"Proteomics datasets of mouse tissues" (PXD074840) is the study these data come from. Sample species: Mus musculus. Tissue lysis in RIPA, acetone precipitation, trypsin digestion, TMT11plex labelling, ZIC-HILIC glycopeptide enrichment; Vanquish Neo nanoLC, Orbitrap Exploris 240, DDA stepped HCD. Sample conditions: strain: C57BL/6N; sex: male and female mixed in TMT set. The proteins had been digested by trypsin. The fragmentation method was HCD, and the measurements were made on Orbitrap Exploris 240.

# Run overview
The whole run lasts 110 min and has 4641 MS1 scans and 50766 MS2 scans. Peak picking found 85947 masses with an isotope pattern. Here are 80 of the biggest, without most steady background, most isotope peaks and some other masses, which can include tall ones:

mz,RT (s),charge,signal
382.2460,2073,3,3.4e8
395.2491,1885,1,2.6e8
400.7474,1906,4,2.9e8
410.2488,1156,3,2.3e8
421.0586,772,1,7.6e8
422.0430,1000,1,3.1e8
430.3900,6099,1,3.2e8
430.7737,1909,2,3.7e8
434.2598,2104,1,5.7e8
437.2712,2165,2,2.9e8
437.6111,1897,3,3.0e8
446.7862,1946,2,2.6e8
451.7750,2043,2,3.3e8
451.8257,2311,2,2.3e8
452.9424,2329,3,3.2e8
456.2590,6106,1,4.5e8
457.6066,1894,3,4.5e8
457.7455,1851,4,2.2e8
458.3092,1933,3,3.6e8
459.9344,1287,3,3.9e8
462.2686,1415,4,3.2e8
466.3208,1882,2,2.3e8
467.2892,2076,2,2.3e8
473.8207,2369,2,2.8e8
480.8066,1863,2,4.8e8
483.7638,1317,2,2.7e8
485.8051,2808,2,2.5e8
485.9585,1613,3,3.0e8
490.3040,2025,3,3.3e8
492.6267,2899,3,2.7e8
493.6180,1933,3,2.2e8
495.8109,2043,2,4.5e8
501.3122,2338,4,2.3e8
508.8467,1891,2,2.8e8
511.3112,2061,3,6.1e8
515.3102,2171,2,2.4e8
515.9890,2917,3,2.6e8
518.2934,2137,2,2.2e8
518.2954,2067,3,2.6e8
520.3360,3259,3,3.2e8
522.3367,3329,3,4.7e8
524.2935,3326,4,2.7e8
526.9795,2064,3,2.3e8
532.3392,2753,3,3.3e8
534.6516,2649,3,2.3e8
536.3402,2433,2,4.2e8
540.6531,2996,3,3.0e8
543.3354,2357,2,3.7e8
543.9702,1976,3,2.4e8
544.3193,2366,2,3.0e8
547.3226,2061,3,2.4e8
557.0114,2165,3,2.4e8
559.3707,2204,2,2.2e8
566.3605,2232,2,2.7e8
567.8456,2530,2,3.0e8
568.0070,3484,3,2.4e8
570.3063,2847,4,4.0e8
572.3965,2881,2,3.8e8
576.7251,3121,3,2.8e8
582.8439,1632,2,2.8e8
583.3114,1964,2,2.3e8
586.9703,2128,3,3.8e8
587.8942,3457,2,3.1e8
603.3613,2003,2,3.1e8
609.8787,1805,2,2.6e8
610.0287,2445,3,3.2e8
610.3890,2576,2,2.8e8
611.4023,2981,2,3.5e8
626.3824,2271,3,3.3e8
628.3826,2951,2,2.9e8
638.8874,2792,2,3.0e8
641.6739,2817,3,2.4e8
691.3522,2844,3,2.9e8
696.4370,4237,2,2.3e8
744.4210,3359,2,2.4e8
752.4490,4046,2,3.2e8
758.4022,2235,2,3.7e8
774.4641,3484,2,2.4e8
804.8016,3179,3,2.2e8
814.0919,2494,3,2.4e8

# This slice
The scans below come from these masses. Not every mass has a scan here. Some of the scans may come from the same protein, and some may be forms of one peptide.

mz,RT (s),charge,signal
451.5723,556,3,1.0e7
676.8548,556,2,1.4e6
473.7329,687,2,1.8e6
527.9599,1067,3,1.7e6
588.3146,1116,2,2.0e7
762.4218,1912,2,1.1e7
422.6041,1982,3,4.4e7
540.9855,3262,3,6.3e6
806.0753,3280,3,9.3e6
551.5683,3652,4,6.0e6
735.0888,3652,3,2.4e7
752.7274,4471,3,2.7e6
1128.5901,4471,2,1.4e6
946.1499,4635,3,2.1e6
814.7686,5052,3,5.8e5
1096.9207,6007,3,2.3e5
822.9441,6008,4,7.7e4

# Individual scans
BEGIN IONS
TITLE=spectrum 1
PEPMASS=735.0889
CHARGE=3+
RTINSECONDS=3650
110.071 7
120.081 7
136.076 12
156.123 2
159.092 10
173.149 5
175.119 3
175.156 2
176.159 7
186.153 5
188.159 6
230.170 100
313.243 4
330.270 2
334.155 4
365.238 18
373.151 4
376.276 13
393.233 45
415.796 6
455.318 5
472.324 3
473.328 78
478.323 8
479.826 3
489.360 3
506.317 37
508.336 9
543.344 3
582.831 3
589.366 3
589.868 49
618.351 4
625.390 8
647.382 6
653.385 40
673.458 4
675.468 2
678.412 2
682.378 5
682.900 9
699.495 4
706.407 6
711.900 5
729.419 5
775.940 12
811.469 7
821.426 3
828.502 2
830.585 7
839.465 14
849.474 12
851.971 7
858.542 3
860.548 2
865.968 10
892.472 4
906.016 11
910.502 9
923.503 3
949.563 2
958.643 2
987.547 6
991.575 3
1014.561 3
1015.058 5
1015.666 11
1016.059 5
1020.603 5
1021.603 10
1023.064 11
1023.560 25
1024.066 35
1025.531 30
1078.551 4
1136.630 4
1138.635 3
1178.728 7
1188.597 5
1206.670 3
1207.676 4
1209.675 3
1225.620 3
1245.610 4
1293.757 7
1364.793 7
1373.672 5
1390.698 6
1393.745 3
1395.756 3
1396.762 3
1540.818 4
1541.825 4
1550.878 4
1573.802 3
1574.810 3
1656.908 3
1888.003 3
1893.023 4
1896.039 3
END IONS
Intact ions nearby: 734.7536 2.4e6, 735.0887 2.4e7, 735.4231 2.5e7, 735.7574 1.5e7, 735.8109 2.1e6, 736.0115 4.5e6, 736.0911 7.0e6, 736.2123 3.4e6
Candidate peptides: {"(tmt)-YLFWADYGQK(tmt)PK(tmt)": 0.99}
Source protein: Low-density lipoprotein receptor-related protein 2 (Lrp2, A2ARV4)
Annotated peaks:
ion	m/z
y1	376.276
y2	473.328
y3	830.585
y3++	415.796
y4	958.643
y4++	479.826
y5	1015.666
y5++	508.336
y6	1178.728
y6++	589.868
y7	1293.757
y7++	647.382
y8	1364.793
y8++	682.900
y9	1550.878
y9++	775.940
y10++	849.474
y11++	906.016
b1	393.233
b2	506.317
b3	653.385
b4	839.465
b5	910.502
b6	1025.531
b7	1188.597
b8	1245.610
b9	1373.672
b10++	865.968
y2-H2O	455.318
a1	365.238
a2	478.323
a3	625.390
a4	811.469
precursor-NH3+++	729.419
int. FW	334.155
int. WAD	373.151
int. GQK(tmt)	543.344
int. YGQK(tmt)	706.407
F immonium	120.081
Y immonium	136.076
W immonium	159.092
cleaved tag	230.170

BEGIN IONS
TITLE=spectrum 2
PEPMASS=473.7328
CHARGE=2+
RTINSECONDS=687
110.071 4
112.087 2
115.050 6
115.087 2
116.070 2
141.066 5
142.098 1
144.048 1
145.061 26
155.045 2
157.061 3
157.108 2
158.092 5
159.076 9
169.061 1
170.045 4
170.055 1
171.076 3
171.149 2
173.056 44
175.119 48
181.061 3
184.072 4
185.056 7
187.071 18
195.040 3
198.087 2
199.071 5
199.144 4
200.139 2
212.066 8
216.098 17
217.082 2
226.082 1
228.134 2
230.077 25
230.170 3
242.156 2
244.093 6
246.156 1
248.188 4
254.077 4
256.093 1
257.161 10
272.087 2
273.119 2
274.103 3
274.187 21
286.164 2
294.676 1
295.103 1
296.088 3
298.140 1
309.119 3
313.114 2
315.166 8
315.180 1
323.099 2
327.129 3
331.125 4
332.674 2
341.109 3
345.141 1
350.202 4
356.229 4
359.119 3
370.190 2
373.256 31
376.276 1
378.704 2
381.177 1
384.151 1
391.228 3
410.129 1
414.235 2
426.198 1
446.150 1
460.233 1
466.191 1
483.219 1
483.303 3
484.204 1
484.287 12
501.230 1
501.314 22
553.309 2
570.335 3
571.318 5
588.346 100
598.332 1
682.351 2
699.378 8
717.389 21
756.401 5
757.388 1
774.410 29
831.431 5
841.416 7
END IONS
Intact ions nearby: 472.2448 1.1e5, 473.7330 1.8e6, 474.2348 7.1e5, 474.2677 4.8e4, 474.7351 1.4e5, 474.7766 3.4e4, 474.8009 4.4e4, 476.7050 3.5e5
Candidate peptides: {"DGGESQVVR": 0.99}
Source protein: Low-density lipoprotein receptor-related protein 2 (Lrp2, A2ARV4)
Annotated peaks:
ion	m/z
y1	175.119
y2	274.187
y3	373.256
y4	501.314
y5	588.346
y5++	294.676
y6	717.389
y7	774.410
y8	831.431
b2	173.056
b3	230.077
b4	359.119
b5	446.150
y1-H2O	157.108
y1-NH3	158.092
y2-NH3	257.161
y3-NH3	356.229
y4-H2O	483.303
y4-NH3	484.287
y5-H2O	570.335
y5-NH3	571.318
y5-NH3++	286.164
y6-H2O	699.378
y7-H2O	756.401
y7-NH3	757.388
y7-H2O++	378.704
b2-H2O	155.045
b3-H2O	212.066
b4-H2O	341.109
a2	145.061
a4	331.125
int. GG	115.050
int. GE-CO	159.076
int. GE-H2O	169.061
int. VV-CO	171.149
int. GE	187.071
int. SQ-H2O	198.087
int. ES-H2O	199.071
int. VV	199.144
int. QV-CO	200.139
int. SQ	216.098
int. ES	217.082
int. GGE-H2O	226.082
int. QV	228.134
int. GGE	244.093
int. GES-H2O	256.093
int. GES	274.103
int. SQV	315.166
int. ESQ-H2O	327.129
int. ESQ	345.141
int. SQVV	414.235
R-NH3 immonium	112.087

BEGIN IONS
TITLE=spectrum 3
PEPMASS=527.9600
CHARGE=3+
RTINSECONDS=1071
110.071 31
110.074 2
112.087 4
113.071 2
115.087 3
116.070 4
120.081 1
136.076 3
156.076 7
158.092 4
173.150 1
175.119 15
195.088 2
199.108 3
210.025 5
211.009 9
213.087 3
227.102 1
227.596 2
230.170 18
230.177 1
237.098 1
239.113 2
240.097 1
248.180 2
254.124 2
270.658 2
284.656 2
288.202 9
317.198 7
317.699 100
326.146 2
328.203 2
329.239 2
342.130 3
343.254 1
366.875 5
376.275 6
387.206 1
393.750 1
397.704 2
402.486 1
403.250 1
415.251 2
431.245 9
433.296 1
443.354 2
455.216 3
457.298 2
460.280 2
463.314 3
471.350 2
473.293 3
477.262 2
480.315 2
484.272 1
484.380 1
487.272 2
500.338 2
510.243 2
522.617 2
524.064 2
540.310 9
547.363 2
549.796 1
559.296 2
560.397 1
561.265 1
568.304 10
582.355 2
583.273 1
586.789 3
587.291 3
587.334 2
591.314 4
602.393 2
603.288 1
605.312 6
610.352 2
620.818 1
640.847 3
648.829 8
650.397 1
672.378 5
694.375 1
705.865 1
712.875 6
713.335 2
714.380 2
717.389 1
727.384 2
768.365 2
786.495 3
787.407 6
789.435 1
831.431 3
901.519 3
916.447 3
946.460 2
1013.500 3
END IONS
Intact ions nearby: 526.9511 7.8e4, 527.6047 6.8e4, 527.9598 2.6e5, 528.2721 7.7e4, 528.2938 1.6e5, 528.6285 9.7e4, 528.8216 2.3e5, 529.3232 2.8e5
Relative to scan 2, the neutral mass is about 635.41 Da heavier. Shared peaks include that scan's y1, y6 and y8.
Candidate peptides: {"(tmt)-IHRDGGESQVVR": 0.90}
Source protein: Low-density lipoprotein receptor-related protein 2 (Lrp2, A2ARV4)
Annotated peaks:
ion	m/z
y1	175.119
y6	717.389
y8	831.431
y9	946.460
b1	343.254
b2	480.315
b9++	605.312
y1-NH3	158.092
H immonium	110.071
R-NH3 immonium	112.087
cleaved tag	230.170

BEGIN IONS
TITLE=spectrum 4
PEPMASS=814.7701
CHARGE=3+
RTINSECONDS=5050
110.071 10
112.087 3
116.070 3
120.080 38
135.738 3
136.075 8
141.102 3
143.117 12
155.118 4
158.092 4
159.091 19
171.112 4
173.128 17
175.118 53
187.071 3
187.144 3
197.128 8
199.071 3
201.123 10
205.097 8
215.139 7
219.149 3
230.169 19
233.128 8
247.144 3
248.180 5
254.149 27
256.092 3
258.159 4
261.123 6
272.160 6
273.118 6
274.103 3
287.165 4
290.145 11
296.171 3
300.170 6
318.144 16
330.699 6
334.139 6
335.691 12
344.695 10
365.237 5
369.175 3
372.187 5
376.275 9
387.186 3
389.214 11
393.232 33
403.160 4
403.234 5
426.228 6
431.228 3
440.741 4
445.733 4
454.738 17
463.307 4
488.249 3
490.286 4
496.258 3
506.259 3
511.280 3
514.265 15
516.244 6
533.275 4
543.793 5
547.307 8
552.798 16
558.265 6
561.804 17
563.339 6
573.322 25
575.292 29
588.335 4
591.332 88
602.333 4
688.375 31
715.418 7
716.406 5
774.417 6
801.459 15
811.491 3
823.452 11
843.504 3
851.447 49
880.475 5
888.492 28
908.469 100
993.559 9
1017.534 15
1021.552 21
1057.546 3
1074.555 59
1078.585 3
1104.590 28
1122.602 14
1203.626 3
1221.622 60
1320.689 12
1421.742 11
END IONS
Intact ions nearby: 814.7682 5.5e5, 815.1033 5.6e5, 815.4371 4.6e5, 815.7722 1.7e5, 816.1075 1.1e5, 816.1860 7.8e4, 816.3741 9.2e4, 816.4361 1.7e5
Candidate peptides: {"(tmt)-YPTPYGITVFGESIIWVDR": 0.99}
Source protein: Low-density lipoprotein receptor-related protein 2 (Lrp2, A2ARV4)
Annotated peaks:
ion	m/z
y1	175.118
y2	290.145
y3	389.214
y4	575.292
y5++	344.695
y6	801.459
y7	888.492
y8	1017.534
y9	1074.555
y10	1221.622
y11	1320.689
y12	1421.742
b1	393.232
b2	490.286
b3	591.332
b5	851.447
b6	908.469
b7	1021.552
b8	1122.602
y1-NH3	158.092
y2-NH3	273.118
y3-NH3	372.187
y4-NH3	558.265
b3-H2O	573.322
b8-H2O	1104.590
a1	365.237
a3	563.339
a5	823.452
a6	880.475
a7	993.559
int. GI-CO	143.117
int. GI	171.112
int. TV-CO	173.128
int. GE	187.071
int. IT-CO	187.144
int. IT-H2O	197.128
int. TV	201.123
int. FG	205.097
int. IT	215.139
int. VF-CO	219.149
int. PY-CO	233.128
int. VF	247.144
int. GIT-H2O	254.149
int. GES-H2O	256.092
int. PY	261.123
int. GIT	272.160
int. GES	274.103
int. IW	300.170
int. PYG	318.144
int. FGE	334.139
int. GESI	387.186
int. PYGI	431.228
int. IWVD	514.265
int. PTPYG	516.244
R-NH3 immonium	112.087
F immonium	120.080
Y immonium	136.075
W immonium	159.091
cleaved tag	230.169

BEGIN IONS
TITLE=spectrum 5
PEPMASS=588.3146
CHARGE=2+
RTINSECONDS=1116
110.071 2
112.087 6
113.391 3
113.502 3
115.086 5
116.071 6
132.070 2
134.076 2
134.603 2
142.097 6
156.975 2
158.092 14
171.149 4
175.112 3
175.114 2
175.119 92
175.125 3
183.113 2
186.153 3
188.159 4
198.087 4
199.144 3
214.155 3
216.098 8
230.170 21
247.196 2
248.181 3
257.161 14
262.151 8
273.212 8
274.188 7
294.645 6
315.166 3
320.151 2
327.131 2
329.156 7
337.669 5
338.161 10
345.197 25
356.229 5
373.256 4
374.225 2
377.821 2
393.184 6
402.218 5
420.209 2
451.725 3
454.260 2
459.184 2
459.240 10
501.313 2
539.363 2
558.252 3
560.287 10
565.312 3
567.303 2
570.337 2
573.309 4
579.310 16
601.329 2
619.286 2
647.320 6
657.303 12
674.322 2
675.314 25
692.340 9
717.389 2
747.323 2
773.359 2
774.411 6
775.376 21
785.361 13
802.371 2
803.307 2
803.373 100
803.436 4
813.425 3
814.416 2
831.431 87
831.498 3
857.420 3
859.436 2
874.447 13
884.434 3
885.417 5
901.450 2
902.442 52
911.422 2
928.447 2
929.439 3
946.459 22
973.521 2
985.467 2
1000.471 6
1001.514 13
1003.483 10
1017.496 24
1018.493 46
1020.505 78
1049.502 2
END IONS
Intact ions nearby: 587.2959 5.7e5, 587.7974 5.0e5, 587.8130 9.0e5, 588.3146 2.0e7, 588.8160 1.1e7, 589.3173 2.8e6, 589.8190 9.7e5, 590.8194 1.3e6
Compared with scan 2, the neutral mass is about 229.16 Da heavier. Recurring here: that scan's y1, y2, y3, y4, y6, y7 and y8. Moved by the same mass: scan 2's b2 to 402.218, b3 to 459.240, b5 to 675.314.
Candidate peptides: {"(tmt)-DGGESQVVR": 0.99}
Source protein: Low-density lipoprotein receptor-related protein 2 (Lrp2, A2ARV4)
Annotated peaks:
ion	m/z
y1	175.119
y2	274.188
y3	373.256
y4	501.313
y6	717.389
y7	774.411
y8	831.431
b1	345.197
b2	402.218
b3	459.240
b5	675.314
b6	803.373
b7	902.442
b8	1001.514
y1-NH3	158.092
y2-NH3	257.161
y3-NH3	356.229
y5-H2O	570.337
y8-H2O	813.425
b5-H2O	657.303
b6-H2O	785.361
b7-H2O	884.434
b7-NH3	885.417
a2	374.225
a5	647.320
a6	775.376
a7	874.447
precursor-H2O++	579.310
int. VV-CO	171.149
int. SQ-H2O	198.087
int. VV	199.144
int. SQ	216.098
int. SQV	315.166
R-NH3 immonium	112.087
cleaved tag	230.170

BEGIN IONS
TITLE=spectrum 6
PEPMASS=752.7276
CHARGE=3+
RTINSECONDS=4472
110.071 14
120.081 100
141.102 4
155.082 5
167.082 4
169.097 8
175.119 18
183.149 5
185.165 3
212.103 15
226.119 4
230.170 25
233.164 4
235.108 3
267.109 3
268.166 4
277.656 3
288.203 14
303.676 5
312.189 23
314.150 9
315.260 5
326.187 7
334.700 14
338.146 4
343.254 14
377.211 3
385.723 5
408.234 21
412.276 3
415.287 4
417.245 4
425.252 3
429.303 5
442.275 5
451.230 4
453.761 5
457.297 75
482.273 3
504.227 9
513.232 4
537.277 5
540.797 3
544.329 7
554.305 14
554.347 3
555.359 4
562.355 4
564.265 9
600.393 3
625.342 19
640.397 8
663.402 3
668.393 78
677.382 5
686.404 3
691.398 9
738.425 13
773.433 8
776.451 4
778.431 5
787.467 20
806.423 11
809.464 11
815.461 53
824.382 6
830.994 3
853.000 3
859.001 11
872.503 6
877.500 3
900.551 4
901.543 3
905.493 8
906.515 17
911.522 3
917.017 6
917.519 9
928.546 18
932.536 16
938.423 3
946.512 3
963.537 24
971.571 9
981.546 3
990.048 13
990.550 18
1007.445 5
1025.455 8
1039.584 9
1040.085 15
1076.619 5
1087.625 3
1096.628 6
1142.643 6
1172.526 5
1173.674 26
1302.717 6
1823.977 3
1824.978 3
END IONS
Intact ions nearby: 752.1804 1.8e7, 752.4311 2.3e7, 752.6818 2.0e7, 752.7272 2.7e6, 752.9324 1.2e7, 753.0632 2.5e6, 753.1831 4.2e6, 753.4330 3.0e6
Candidate peptides: {"(tmt)-SC(cam)SPYNSFIVVSMLPAVR": 0.99}
Source protein: Low-density lipoprotein receptor-related protein 2 (Lrp2, A2ARV4)
Annotated peaks:
ion	m/z
y1	175.119
y4	442.275
y5	555.359
y6	686.404
y7	773.433
y8	872.503
y9	971.571
b3	564.265
b5	824.382
b6	938.423
b7	1025.455
b8	1172.526
y4-NH3	425.252
b7-H2O	1007.445
F immonium	120.081
cleaved tag	230.170
Further peaks fit a co-eluting peptide: (tmt)-LNPNFLVDFGK(tmt)EPLGPALAHELR/4 at m/z 752.18, with y2 288.203, y3 417.245, b2 457.297, y4 554.305, b3 554.347, y5 625.342, b4 668.393, y6 738.425, y7 809.464, b5 815.461, y8 906.515, b6 928.546, y9 963.537, y10 1076.619, b8 1142.643, y11 1173.674, y12 1302.717

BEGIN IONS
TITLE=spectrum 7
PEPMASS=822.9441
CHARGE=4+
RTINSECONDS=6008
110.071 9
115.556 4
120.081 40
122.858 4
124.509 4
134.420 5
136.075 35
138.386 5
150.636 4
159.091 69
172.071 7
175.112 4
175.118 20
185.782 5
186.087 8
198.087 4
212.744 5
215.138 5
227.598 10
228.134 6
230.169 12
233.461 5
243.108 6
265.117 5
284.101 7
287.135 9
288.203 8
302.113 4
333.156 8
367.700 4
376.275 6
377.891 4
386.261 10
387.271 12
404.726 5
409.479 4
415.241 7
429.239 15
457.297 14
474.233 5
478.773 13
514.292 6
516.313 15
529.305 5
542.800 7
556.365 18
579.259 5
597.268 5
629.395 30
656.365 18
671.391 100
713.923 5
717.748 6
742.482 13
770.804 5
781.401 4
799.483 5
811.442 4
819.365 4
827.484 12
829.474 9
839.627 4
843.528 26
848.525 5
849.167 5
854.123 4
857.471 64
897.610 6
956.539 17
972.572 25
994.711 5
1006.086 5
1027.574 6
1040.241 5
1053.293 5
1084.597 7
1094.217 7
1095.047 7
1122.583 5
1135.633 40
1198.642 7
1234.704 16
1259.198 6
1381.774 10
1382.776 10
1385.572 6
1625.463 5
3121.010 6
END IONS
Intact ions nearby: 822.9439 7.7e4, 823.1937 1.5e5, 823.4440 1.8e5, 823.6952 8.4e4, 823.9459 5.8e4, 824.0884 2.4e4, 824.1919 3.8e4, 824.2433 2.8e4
Candidate peptides: {"(tmt)-GVAVDWVAGNLYFTNAFVYETLIEVIR": 0.99}
Source protein: Low-density lipoprotein receptor-related protein 2 (Lrp2, A2ARV4)
Annotated peaks:
ion	m/z
y1	175.118
y2	288.203
y3	387.271
y4	516.313
y5	629.395
y6	742.482
y7	843.528
y8	972.572
y9	1135.633
y10	1234.704
y11	1381.774
b2	386.261
b3	457.297
b4	556.365
b5	671.391
b6	857.471
b7	956.539
b8	1027.574
b9	1084.597
b10	1198.642
y19-H2O++	1122.583
a6	829.474
int. GN	172.071
int. NA	186.087
int. TL	215.138
int. NL	228.134
int. AGN	243.108
int. TNA	287.135
int. DW	302.113
int. NAF	333.156
F immonium	120.081
Y immonium	136.075
W immonium	159.091
cleaved tag	230.169
y11 M+1	1382.776

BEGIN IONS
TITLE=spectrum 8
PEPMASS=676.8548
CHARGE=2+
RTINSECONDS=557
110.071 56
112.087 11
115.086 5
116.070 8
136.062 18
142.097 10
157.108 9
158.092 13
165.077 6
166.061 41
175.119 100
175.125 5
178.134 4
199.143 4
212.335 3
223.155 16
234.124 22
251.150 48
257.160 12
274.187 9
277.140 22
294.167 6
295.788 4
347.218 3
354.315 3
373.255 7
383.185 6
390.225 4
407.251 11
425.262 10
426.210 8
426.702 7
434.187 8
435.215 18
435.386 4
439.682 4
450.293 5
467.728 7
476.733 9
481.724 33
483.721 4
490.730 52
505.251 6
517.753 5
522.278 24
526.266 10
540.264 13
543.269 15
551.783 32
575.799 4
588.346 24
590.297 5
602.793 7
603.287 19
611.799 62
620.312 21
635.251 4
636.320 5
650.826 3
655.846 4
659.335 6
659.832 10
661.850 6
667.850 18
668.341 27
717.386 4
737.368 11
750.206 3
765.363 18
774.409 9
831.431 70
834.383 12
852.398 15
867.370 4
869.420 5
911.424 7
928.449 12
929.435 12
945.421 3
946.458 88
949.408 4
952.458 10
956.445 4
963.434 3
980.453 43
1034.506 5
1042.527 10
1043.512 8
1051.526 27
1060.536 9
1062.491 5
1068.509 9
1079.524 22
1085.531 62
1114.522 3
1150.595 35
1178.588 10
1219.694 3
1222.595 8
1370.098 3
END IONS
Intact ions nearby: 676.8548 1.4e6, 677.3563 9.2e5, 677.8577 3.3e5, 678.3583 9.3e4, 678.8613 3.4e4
Compared with scan 3, the neutral mass is about 229.16 Da lighter. Recurring here: that scan's y1, y6, y8 and y9. Shifted by that mass, divided by the ion's charge: that scan's b2 to 251.150, b9++ to 490.730.
Candidate peptides: {"IHRDGGESQVVR": 0.99}
Source protein: Low-density lipoprotein receptor-related protein 2 (Lrp2, A2ARV4)
Annotated peaks:
ion	m/z
y1	175.119
y2	274.187
y3	373.255
y5	588.346
y6	717.386
y7	774.409
y8	831.431
y9	946.458
y10++	551.783
y11++	620.312
b2	251.150
b3	407.251
b4	522.278
b6	636.320
b7	765.363
b7++	383.185
b8	852.398
b8++	426.702
b9	980.453
b9++	490.730
b10	1079.524
b10++	540.264
b11	1178.588
y1-H2O	157.108
y1-NH3	158.092
y2-NH3	257.160
y9-H2O	928.449
y9-NH3	929.435
y10-NH3	1085.531
y10-NH3++	543.269
y11-NH3	1222.595
y11-NH3++	611.799
b3-NH3	390.225
b4-NH3	505.251
b8-H2O	834.383
b9-NH3	963.434
b9-H2O++	481.724
b10-NH3	1062.491
a2	223.155
a7	737.368
a9	952.458
a10	1051.526
a11	1150.595
precursor-H2O++	667.850
precursor-NH3++	668.341
int. VV	199.143
int. HR	294.167
H immonium	110.071
R-NH3 immonium	112.087

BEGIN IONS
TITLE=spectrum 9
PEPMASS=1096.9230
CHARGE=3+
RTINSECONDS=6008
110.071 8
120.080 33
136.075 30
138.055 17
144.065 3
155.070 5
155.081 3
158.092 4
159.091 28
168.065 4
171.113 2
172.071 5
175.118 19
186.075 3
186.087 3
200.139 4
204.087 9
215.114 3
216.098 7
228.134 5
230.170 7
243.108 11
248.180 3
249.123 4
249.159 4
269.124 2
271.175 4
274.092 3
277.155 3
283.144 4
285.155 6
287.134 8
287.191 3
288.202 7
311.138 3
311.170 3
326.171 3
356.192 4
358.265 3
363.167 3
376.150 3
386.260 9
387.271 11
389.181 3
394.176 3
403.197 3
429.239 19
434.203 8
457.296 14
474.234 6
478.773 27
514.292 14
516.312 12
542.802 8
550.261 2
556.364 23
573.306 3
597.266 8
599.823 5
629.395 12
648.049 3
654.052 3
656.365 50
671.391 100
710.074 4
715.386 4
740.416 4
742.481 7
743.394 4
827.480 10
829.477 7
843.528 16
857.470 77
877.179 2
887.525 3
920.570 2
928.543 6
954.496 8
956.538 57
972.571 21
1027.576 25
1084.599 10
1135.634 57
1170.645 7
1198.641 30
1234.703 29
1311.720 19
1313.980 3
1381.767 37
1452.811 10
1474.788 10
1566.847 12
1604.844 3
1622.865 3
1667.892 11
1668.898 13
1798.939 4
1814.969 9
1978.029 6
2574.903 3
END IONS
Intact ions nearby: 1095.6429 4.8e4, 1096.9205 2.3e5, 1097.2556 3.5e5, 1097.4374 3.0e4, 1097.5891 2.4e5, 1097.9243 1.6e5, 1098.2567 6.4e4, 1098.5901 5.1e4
The same neutral mass as scan 7, in a different charge state and at about the same time. The peaks in common include scan 7's y4, y5, y6, y7, y8, y9, y10 and y11.
Candidate peptides: {"(tmt)-GVAVDWVAGNLYFTNAFVYETLIEVIR": 0.99}
Source protein: Low-density lipoprotein receptor-related protein 2 (Lrp2, A2ARV4)
Annotated peaks:
ion	m/z
y1	175.118
y2	288.202
y3	387.271
y4	516.312
y5	629.395
y6	742.481
y7	843.528
y8	972.571
y9	1135.634
y10	1234.703
y11	1381.767
y12	1452.811
y13	1566.847
y14	1667.892
y15	1814.969
y16	1978.029
b1	287.191
b2	386.260
b3	457.296
b4	556.364
b5	671.391
b6	857.470
b7	956.538
b8	1027.576
b9	1084.599
b10	1198.641
b11	1311.720
b12	1474.788
y1-NH3	158.092
y2-NH3	271.175
a2	358.265
a6	829.477
a7	928.543
a10	1170.645
int. VA	171.113
int. GN	172.071
int. NA	186.087
int. NL-CO	200.139
int. TN	216.098
int. NL	228.134
int. AGN	243.108
int. FT	249.123
int. LY-CO	249.159
int. TNA-H2O	269.124
int. LY	277.155
int. YF-CO	283.144
int. GNL	285.155
int. TNA	287.134
int. YF	311.138
int. AGNL	356.192
int. FTN	363.167
int. FTNA	434.203
F immonium	120.080
Y immonium	136.075
W immonium	159.091
cleaved tag	230.170
y14 M+1	1668.898

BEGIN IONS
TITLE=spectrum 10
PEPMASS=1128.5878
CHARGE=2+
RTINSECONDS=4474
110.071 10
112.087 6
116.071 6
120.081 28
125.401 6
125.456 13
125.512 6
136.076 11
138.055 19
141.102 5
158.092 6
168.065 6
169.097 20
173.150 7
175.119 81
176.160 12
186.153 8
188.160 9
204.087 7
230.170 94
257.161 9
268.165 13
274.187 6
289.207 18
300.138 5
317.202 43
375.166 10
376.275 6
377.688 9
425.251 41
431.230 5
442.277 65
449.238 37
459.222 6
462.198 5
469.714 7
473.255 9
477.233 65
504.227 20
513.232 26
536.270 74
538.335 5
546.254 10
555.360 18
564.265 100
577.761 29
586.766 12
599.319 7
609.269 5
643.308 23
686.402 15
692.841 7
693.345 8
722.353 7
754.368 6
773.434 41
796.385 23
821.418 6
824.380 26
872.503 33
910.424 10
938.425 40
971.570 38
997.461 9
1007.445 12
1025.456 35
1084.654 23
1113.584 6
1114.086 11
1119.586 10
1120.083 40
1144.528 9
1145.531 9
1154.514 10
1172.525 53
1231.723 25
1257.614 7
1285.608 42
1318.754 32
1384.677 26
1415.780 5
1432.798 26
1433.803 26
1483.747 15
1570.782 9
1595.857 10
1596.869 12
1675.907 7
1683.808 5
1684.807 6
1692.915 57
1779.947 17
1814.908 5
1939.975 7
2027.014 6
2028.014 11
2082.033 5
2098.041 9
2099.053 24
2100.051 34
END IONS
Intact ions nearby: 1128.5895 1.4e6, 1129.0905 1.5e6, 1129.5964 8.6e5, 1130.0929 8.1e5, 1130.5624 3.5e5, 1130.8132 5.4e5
Same neutral mass as scan 6, at another charge and at about the same time. Shared peaks include that scan's b8, y1, y4, y5, y6, y7, y8 and y9.
Candidate peptides: {"(tmt)-SC(cam)SPYNSFIVVSMLPAVR": 0.99}
Source protein: Low-density lipoprotein receptor-related protein 2 (Lrp2, A2ARV4)
Annotated peaks:
ion	m/z
y1	175.119
y2	274.187
y4	442.277
y5	555.360
y6	686.402
y7	773.434
y8	872.503
y9	971.570
y10	1084.654
y11	1231.723
y12	1318.754
y13	1432.798
y14	1595.857
y15	1692.915
y16	1779.947
y17	1939.975
b1	317.202
b2	477.233
b3	564.265
b5	824.380
b6	938.425
b7	1025.456
b8	1172.525
b9	1285.608
b10	1384.677
b11	1483.747
b12	1570.782
b14	1814.908
y1-NH3	158.092
y2-NH3	257.161
y4-NH3	425.251
y5-NH3	538.335
y13-NH3	1415.780
b2-H2O	459.222
b3-H2O	546.254
b4-H2O	643.308
b7-H2O	1007.445
b8-H2O	1154.514
b13-H2O	1683.808
a1	289.207
a2	449.238
a3	536.270
a5	796.385
a6	910.424
a7	997.461
a8	1144.528
a9	1257.614
precursor-H2O++	1119.586
precursor-NH3++	1120.083
int. PA-CO	141.102
int. PA	169.097
int. PAV	268.165
int. PYN	375.166
int. VSML	431.230
int. SPYN	462.198
int. PYNSF	609.269
int. PYNSFI	722.353
R-NH3 immonium	112.087
F immonium	120.081
Y immonium	136.076
cleaved tag	230.170
a8 M+1	1145.531
y13 M+1	1433.803
y14 M+1	1596.869
b13-H2O M+1	1684.807

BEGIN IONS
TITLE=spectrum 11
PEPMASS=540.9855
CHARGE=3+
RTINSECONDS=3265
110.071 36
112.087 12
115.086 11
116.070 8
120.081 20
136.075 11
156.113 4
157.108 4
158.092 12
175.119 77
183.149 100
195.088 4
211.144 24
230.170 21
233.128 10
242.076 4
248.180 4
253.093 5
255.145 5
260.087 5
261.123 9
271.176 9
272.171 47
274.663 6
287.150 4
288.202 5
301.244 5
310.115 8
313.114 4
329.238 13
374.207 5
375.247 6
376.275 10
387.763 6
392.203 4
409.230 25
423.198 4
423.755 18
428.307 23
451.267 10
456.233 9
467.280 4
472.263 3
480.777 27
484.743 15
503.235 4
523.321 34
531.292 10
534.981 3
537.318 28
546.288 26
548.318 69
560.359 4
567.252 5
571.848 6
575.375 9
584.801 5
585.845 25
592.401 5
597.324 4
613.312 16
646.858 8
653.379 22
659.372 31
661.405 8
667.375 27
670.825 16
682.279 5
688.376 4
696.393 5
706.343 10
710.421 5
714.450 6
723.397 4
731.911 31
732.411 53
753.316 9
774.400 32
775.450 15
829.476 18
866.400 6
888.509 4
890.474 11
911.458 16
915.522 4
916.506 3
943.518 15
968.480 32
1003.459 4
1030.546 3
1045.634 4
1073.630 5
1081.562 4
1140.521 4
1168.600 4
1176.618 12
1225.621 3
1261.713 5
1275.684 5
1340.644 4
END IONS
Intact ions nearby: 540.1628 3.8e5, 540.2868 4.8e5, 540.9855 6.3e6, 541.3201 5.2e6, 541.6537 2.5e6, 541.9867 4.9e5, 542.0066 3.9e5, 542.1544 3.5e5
Candidate peptides: {"(tmt)-VVFRDNIPYLR": 0.99}
Source protein: Low-density lipoprotein receptor-related protein 2 (Lrp2, A2ARV4)
Annotated peaks:
ion	m/z
y1	175.119
y2	288.202
y3	451.267
y4	548.318
y4++	274.663
y5	661.405
y6	775.450
y7	890.474
y9++	597.324
y10++	646.858
b1	329.238
b2	428.307
b3	575.375
b5++	423.755
b6++	480.777
b7	1073.630
b7++	537.318
b8++	585.845
b9++	667.375
y1-H2O	157.108
y1-NH3	158.092
y2-NH3	271.176
y4-NH3	531.292
y9-NH3	1176.618
y10-NH3	1275.684
b4-NH3	714.450
b5-NH3	829.476
b6-NH3	943.518
b6-NH3++	472.263
a1	301.244
a7	1045.634
precursor-H2O+++	534.981
int. IPY	374.207
R-NH3 immonium	112.087
F immonium	120.081
Y immonium	136.075
cleaved tag	230.170

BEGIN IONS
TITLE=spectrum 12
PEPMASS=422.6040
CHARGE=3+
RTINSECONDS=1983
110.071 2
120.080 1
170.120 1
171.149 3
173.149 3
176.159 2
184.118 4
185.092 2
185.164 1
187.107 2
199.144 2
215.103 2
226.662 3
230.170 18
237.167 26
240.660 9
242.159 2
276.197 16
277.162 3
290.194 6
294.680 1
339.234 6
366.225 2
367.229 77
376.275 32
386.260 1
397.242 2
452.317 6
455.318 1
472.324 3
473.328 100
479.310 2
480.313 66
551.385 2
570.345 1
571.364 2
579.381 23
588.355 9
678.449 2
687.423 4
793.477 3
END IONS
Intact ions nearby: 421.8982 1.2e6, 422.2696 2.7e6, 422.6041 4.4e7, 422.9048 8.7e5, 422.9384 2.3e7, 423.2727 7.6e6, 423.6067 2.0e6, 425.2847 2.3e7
Candidate peptides: {"(tmt)-HIVVDPK(tmt)": 0.99}
Source protein: Low-density lipoprotein receptor-related protein 2 (Lrp2, A2ARV4)
Annotated peaks:
ion	m/z
y1	376.275
y2	473.328
y2++	237.167
y3	588.355
y3++	294.680
y4	687.423
b1	367.229
b1++	184.118
b2	480.313
b2++	240.660
b3	579.381
b3++	290.194
b4	678.449
b5	793.477
b5++	397.242
y2-H2O	455.318
y3-H2O	570.345
a1	339.234
a2	452.317
a3	551.385
int. VV-CO	171.149
int. VD-CO	187.107
int. VV	199.144
int. VD	215.103
H immonium	110.071
cleaved tag	230.170

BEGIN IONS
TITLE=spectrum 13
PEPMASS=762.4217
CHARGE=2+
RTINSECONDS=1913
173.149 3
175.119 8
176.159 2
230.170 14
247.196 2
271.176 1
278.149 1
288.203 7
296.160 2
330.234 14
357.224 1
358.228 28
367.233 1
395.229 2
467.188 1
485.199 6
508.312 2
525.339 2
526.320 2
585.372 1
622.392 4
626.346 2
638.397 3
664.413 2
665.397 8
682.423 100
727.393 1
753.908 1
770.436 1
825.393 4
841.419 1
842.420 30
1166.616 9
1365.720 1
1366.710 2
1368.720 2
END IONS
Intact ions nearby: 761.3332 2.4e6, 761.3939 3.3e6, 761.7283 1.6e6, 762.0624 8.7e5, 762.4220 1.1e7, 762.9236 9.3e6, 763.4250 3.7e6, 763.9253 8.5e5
Candidate peptides: {"(tmt)-QPGNTDPPTVIR": 0.99}
Source protein: Low-density lipoprotein receptor-related protein 2 (Lrp2, A2ARV4)
Annotated peaks:
ion	m/z
y1	175.119
y2	288.203
y5	585.372
y6	682.423
y11	1166.616
b1	358.228
b4	626.346
b5	727.393
b6	842.420
y2-NH3	271.176
y6-H2O	664.413
y6-NH3	665.397
b6-NH3	825.393
a1	330.234
precursor-NH3++	753.908
int. PPT-H2O	278.149
int. PPT	296.160
int. PPTV	395.229
int. PGNTD	485.199
int. PPTVI	508.312
cleaved tag	230.170

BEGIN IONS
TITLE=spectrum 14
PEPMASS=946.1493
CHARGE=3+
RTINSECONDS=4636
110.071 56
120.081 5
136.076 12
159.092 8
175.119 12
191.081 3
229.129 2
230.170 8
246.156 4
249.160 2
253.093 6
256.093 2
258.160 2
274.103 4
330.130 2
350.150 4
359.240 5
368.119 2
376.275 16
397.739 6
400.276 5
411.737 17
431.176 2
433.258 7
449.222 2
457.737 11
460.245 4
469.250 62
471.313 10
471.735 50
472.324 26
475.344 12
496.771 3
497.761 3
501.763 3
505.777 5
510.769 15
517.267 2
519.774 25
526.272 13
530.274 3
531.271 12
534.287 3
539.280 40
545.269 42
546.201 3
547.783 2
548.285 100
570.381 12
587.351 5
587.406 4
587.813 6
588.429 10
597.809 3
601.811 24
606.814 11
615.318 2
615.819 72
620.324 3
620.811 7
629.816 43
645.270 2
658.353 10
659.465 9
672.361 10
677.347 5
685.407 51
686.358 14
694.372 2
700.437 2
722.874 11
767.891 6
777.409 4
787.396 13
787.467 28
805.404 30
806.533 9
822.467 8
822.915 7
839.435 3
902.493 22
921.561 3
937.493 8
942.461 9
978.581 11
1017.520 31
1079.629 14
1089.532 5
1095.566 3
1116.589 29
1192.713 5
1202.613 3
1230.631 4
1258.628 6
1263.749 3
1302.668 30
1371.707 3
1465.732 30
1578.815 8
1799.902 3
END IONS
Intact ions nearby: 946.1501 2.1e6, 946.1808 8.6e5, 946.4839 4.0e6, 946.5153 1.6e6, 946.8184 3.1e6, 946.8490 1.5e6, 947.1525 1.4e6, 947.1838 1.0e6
Candidate peptides: {"(tmt)-GLAVDHDTGYIYWVDDSLDIIAR": 0.99}
Source protein: Low-density lipoprotein receptor-related protein 2 (Lrp2, A2ARV4)
Annotated peaks:
ion	m/z
y1	175.119
y2	246.156
y3	359.240
y4	472.324
y5	587.351
y6	700.437
y7	787.467
y8	902.493
y9	1017.520
y10	1116.589
y11	1302.668
y12	1465.732
y13	1578.815
b2	400.276
b3	471.313
b4	570.381
b5	685.407
b6	822.467
b6++	411.737
b7	937.493
b7++	469.250
b8++	519.774
b9	1095.566
b9++	548.285
b10	1258.628
b10++	629.816
b11	1371.707
b11++	686.358
b12++	767.891
y2-NH3	229.129
b7-H2O++	460.245
b8-H2O++	510.769
b9-H2O++	539.280
b10-H2O++	620.811
b11-H2O++	677.347
a10	1230.631
int. DH	253.093
int. DTG-H2O	256.093
int. DTG	274.103
int. VDD	330.130
int. YW	350.150
int. DHD	368.119
int. DDSL	431.176
H immonium	110.071
Y immonium	136.076
W immonium	159.092
cleaved tag	230.170
Further peaks fit a co-eluting peptide: (tmt)-EFNGQHFILEEAITGDFALVK(tmt)/3 at m/z 946.18, with y1 376.275, y2 475.344, y3 588.429, b3 620.324, y4 659.465, b5 805.404, y5 806.533, y6 921.561, b6 942.461, y7 978.581, y8 1079.629, b7 1089.532, y9 1192.713, b8 1202.613, y10 1263.749

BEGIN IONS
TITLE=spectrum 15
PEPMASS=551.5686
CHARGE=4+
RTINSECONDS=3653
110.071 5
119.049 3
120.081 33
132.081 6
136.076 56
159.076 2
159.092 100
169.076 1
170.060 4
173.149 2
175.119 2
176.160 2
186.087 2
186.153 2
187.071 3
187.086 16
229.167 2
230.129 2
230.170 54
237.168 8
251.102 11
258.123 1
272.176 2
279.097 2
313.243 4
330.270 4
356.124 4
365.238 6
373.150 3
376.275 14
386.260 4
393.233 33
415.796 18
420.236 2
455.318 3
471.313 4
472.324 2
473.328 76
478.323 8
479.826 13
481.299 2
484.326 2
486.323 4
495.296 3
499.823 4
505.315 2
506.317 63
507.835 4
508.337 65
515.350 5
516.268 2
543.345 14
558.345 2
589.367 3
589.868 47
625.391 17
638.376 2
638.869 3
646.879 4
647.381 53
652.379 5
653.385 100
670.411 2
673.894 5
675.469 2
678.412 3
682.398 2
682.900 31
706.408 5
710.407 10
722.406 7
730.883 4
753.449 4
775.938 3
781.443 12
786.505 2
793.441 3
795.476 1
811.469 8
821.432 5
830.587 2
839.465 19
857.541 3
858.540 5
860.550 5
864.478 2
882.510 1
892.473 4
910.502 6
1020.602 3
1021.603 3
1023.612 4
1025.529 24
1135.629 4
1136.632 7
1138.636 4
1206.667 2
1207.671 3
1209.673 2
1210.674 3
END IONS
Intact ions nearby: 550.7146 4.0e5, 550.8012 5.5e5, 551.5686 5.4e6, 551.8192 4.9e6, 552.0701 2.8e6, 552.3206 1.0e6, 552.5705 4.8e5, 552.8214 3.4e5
Same neutral mass as scan 1, at another charge and at about the same time. Shared peaks include that scan's y3, y3++, y4++, y5++, y6++, y7++, y8++ and y9++.
Candidate peptides: {"(tmt)-YLFWADYGQK(tmt)PK(tmt)": 0.99}
Source protein: Low-density lipoprotein receptor-related protein 2 (Lrp2, A2ARV4)
Annotated peaks:
ion	m/z
y1	376.275
y2	473.328
y2++	237.168
y3	830.587
y3++	415.796
y4++	479.826
y5++	508.337
y6++	589.868
y7++	647.381
y8++	682.900
y9++	775.938
b1	393.233
b2	506.317
b3	653.385
b4	839.465
b5	910.502
b6	1025.529
y2-H2O	455.318
y4-NH3++	471.313
y5-NH3++	499.823
y7-H2O++	638.376
y7-NH3++	638.869
y8-H2O++	673.894
a1	365.238
a2	478.323
a3	625.391
a4	811.469
a5	882.510
int. AD-CO	159.076
int. GQ	186.087
int. AD	187.071
int. WA-CO	230.129
int. DY-CO	251.102
int. WA	258.123
int. DY	279.097
int. WAD	373.150
int. QK(tmt)	486.323
int. GQK(tmt)	543.345
int. YGQK(tmt)	706.408
F immonium	120.081
Y immonium	136.076
W immonium	159.092
cleaved tag	230.170

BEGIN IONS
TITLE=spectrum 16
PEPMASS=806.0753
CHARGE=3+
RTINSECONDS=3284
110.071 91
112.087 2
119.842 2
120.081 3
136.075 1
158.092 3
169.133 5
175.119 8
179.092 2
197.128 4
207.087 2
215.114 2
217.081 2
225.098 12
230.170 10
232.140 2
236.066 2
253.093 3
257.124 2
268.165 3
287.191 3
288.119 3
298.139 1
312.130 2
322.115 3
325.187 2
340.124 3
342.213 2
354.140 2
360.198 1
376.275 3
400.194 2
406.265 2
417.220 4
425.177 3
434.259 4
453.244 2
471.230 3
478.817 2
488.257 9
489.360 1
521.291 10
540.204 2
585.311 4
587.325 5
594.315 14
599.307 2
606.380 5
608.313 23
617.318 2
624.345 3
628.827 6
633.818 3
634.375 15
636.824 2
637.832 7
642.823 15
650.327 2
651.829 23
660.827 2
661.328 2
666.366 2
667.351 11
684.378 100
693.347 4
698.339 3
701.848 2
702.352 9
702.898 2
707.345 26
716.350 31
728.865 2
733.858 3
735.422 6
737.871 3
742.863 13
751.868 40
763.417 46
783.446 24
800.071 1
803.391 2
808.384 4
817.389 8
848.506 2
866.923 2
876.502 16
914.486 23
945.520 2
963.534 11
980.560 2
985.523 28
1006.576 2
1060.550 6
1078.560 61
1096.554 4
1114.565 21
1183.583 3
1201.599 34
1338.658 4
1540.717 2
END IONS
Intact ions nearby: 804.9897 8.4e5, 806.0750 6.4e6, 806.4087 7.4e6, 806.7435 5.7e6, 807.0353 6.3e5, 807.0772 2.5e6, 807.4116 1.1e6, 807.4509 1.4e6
Candidate peptides: {"(tmt)-GFSLELSDHSEAMVPVAGQGR": 0.99}
Source protein: Low-density lipoprotein receptor-related protein 2 (Lrp2, A2ARV4)
Annotated peaks:
ion	m/z
y1	175.119
y2	232.140
y3	360.198
y4	417.220
y5	488.257
y6	587.325
y7	684.378
y8	783.446
y9	914.486
y10	985.523
y11	1114.565
y12	1201.599
y13	1338.658
y15	1540.717
b1	287.191
b2	434.259
b3	521.291
b4	634.375
b5	763.417
b6	876.502
b7	963.534
b8	1078.560
b9++	608.313
b10++	651.829
b11++	716.350
b12++	751.868
b13++	817.389
b14++	866.923
y1-NH3	158.092
y2-NH3	215.114
y4-NH3	400.194
y5-NH3	471.230
y7-NH3	667.351
y11-H2O	1096.554
y12-H2O	1183.583
y13-H2O++	660.827
b7-H2O	945.520
b8-H2O	1060.550
b9-H2O++	599.307
b10-H2O++	642.823
b11-H2O++	707.345
b12-H2O++	742.863
b13-H2O++	808.384
a2	406.265
a4	606.380
a5	735.422
a6	848.506
precursor-H2O+++	800.071
int. VP-CO	169.133
int. VP	197.128
int. HS-H2O	207.087
int. SE	217.081
int. HS	225.098
int. DH	253.093
int. AGQ	257.124
int. PVA	268.165
int. SEA	288.119
int. SDH-H2O	322.115
int. PVAG	325.187
int. SDH	340.124
int. HSE	354.140
int. HSEA	425.177
int. PVAGQ	453.244
H immonium	110.071
R-NH3 immonium	112.087
F immonium	120.081
cleaved tag	230.170
y13-H2O++ M+1	661.328

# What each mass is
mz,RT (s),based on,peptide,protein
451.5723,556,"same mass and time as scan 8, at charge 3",IHRDGGESQVVR,Lrp2
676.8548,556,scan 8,IHRDGGESQVVR,Lrp2
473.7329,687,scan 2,DGGESQVVR,Lrp2
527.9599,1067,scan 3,(tmt)-IHRDGGESQVVR,Lrp2
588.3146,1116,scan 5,(tmt)-DGGESQVVR,Lrp2
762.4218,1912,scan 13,(tmt)-QPGNTDPPTVIR,Lrp2
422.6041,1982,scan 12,(tmt)-HIVVDPK(tmt),Lrp2
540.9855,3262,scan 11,(tmt)-VVFRDNIPYLR,Lrp2
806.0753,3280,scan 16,(tmt)-GFSLELSDHSEAMVPVAGQGR,Lrp2
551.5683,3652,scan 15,(tmt)-YLFWADYGQK(tmt)PK(tmt),Lrp2
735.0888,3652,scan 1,(tmt)-YLFWADYGQK(tmt)PK(tmt),Lrp2
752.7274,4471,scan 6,(tmt)-SC(cam)SPYNSFIVVSMLPAVR,Lrp2
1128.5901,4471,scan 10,(tmt)-SC(cam)SPYNSFIVVSMLPAVR,Lrp2
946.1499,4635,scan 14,(tmt)-GLAVDHDTGYIYWVDDSLDIIAR,Lrp2
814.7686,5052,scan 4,(tmt)-YPTPYGITVFGESIIWVDR,Lrp2
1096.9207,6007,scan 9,(tmt)-GVAVDWVAGNLYFTNAFVYETLIEVIR,Lrp2
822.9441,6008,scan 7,(tmt)-GVAVDWVAGNLYFTNAFVYETLIEVIR,Lrp2

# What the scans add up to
- Scans 1, 2, 3, 4, 5, 6, 7, 8, 9, 10, 11, 12, 13, 14, 15 and 16: 11 peptides of Low-density lipoprotein receptor-related protein 2 (Lrp2, A2ARV4). These scans cover residues 1996-2006, 2058-2096, 2150-2176, 2195-2201, 2204-2215, 2239-2273, 2278-2296 and 2307-2318 of its 4660 residues.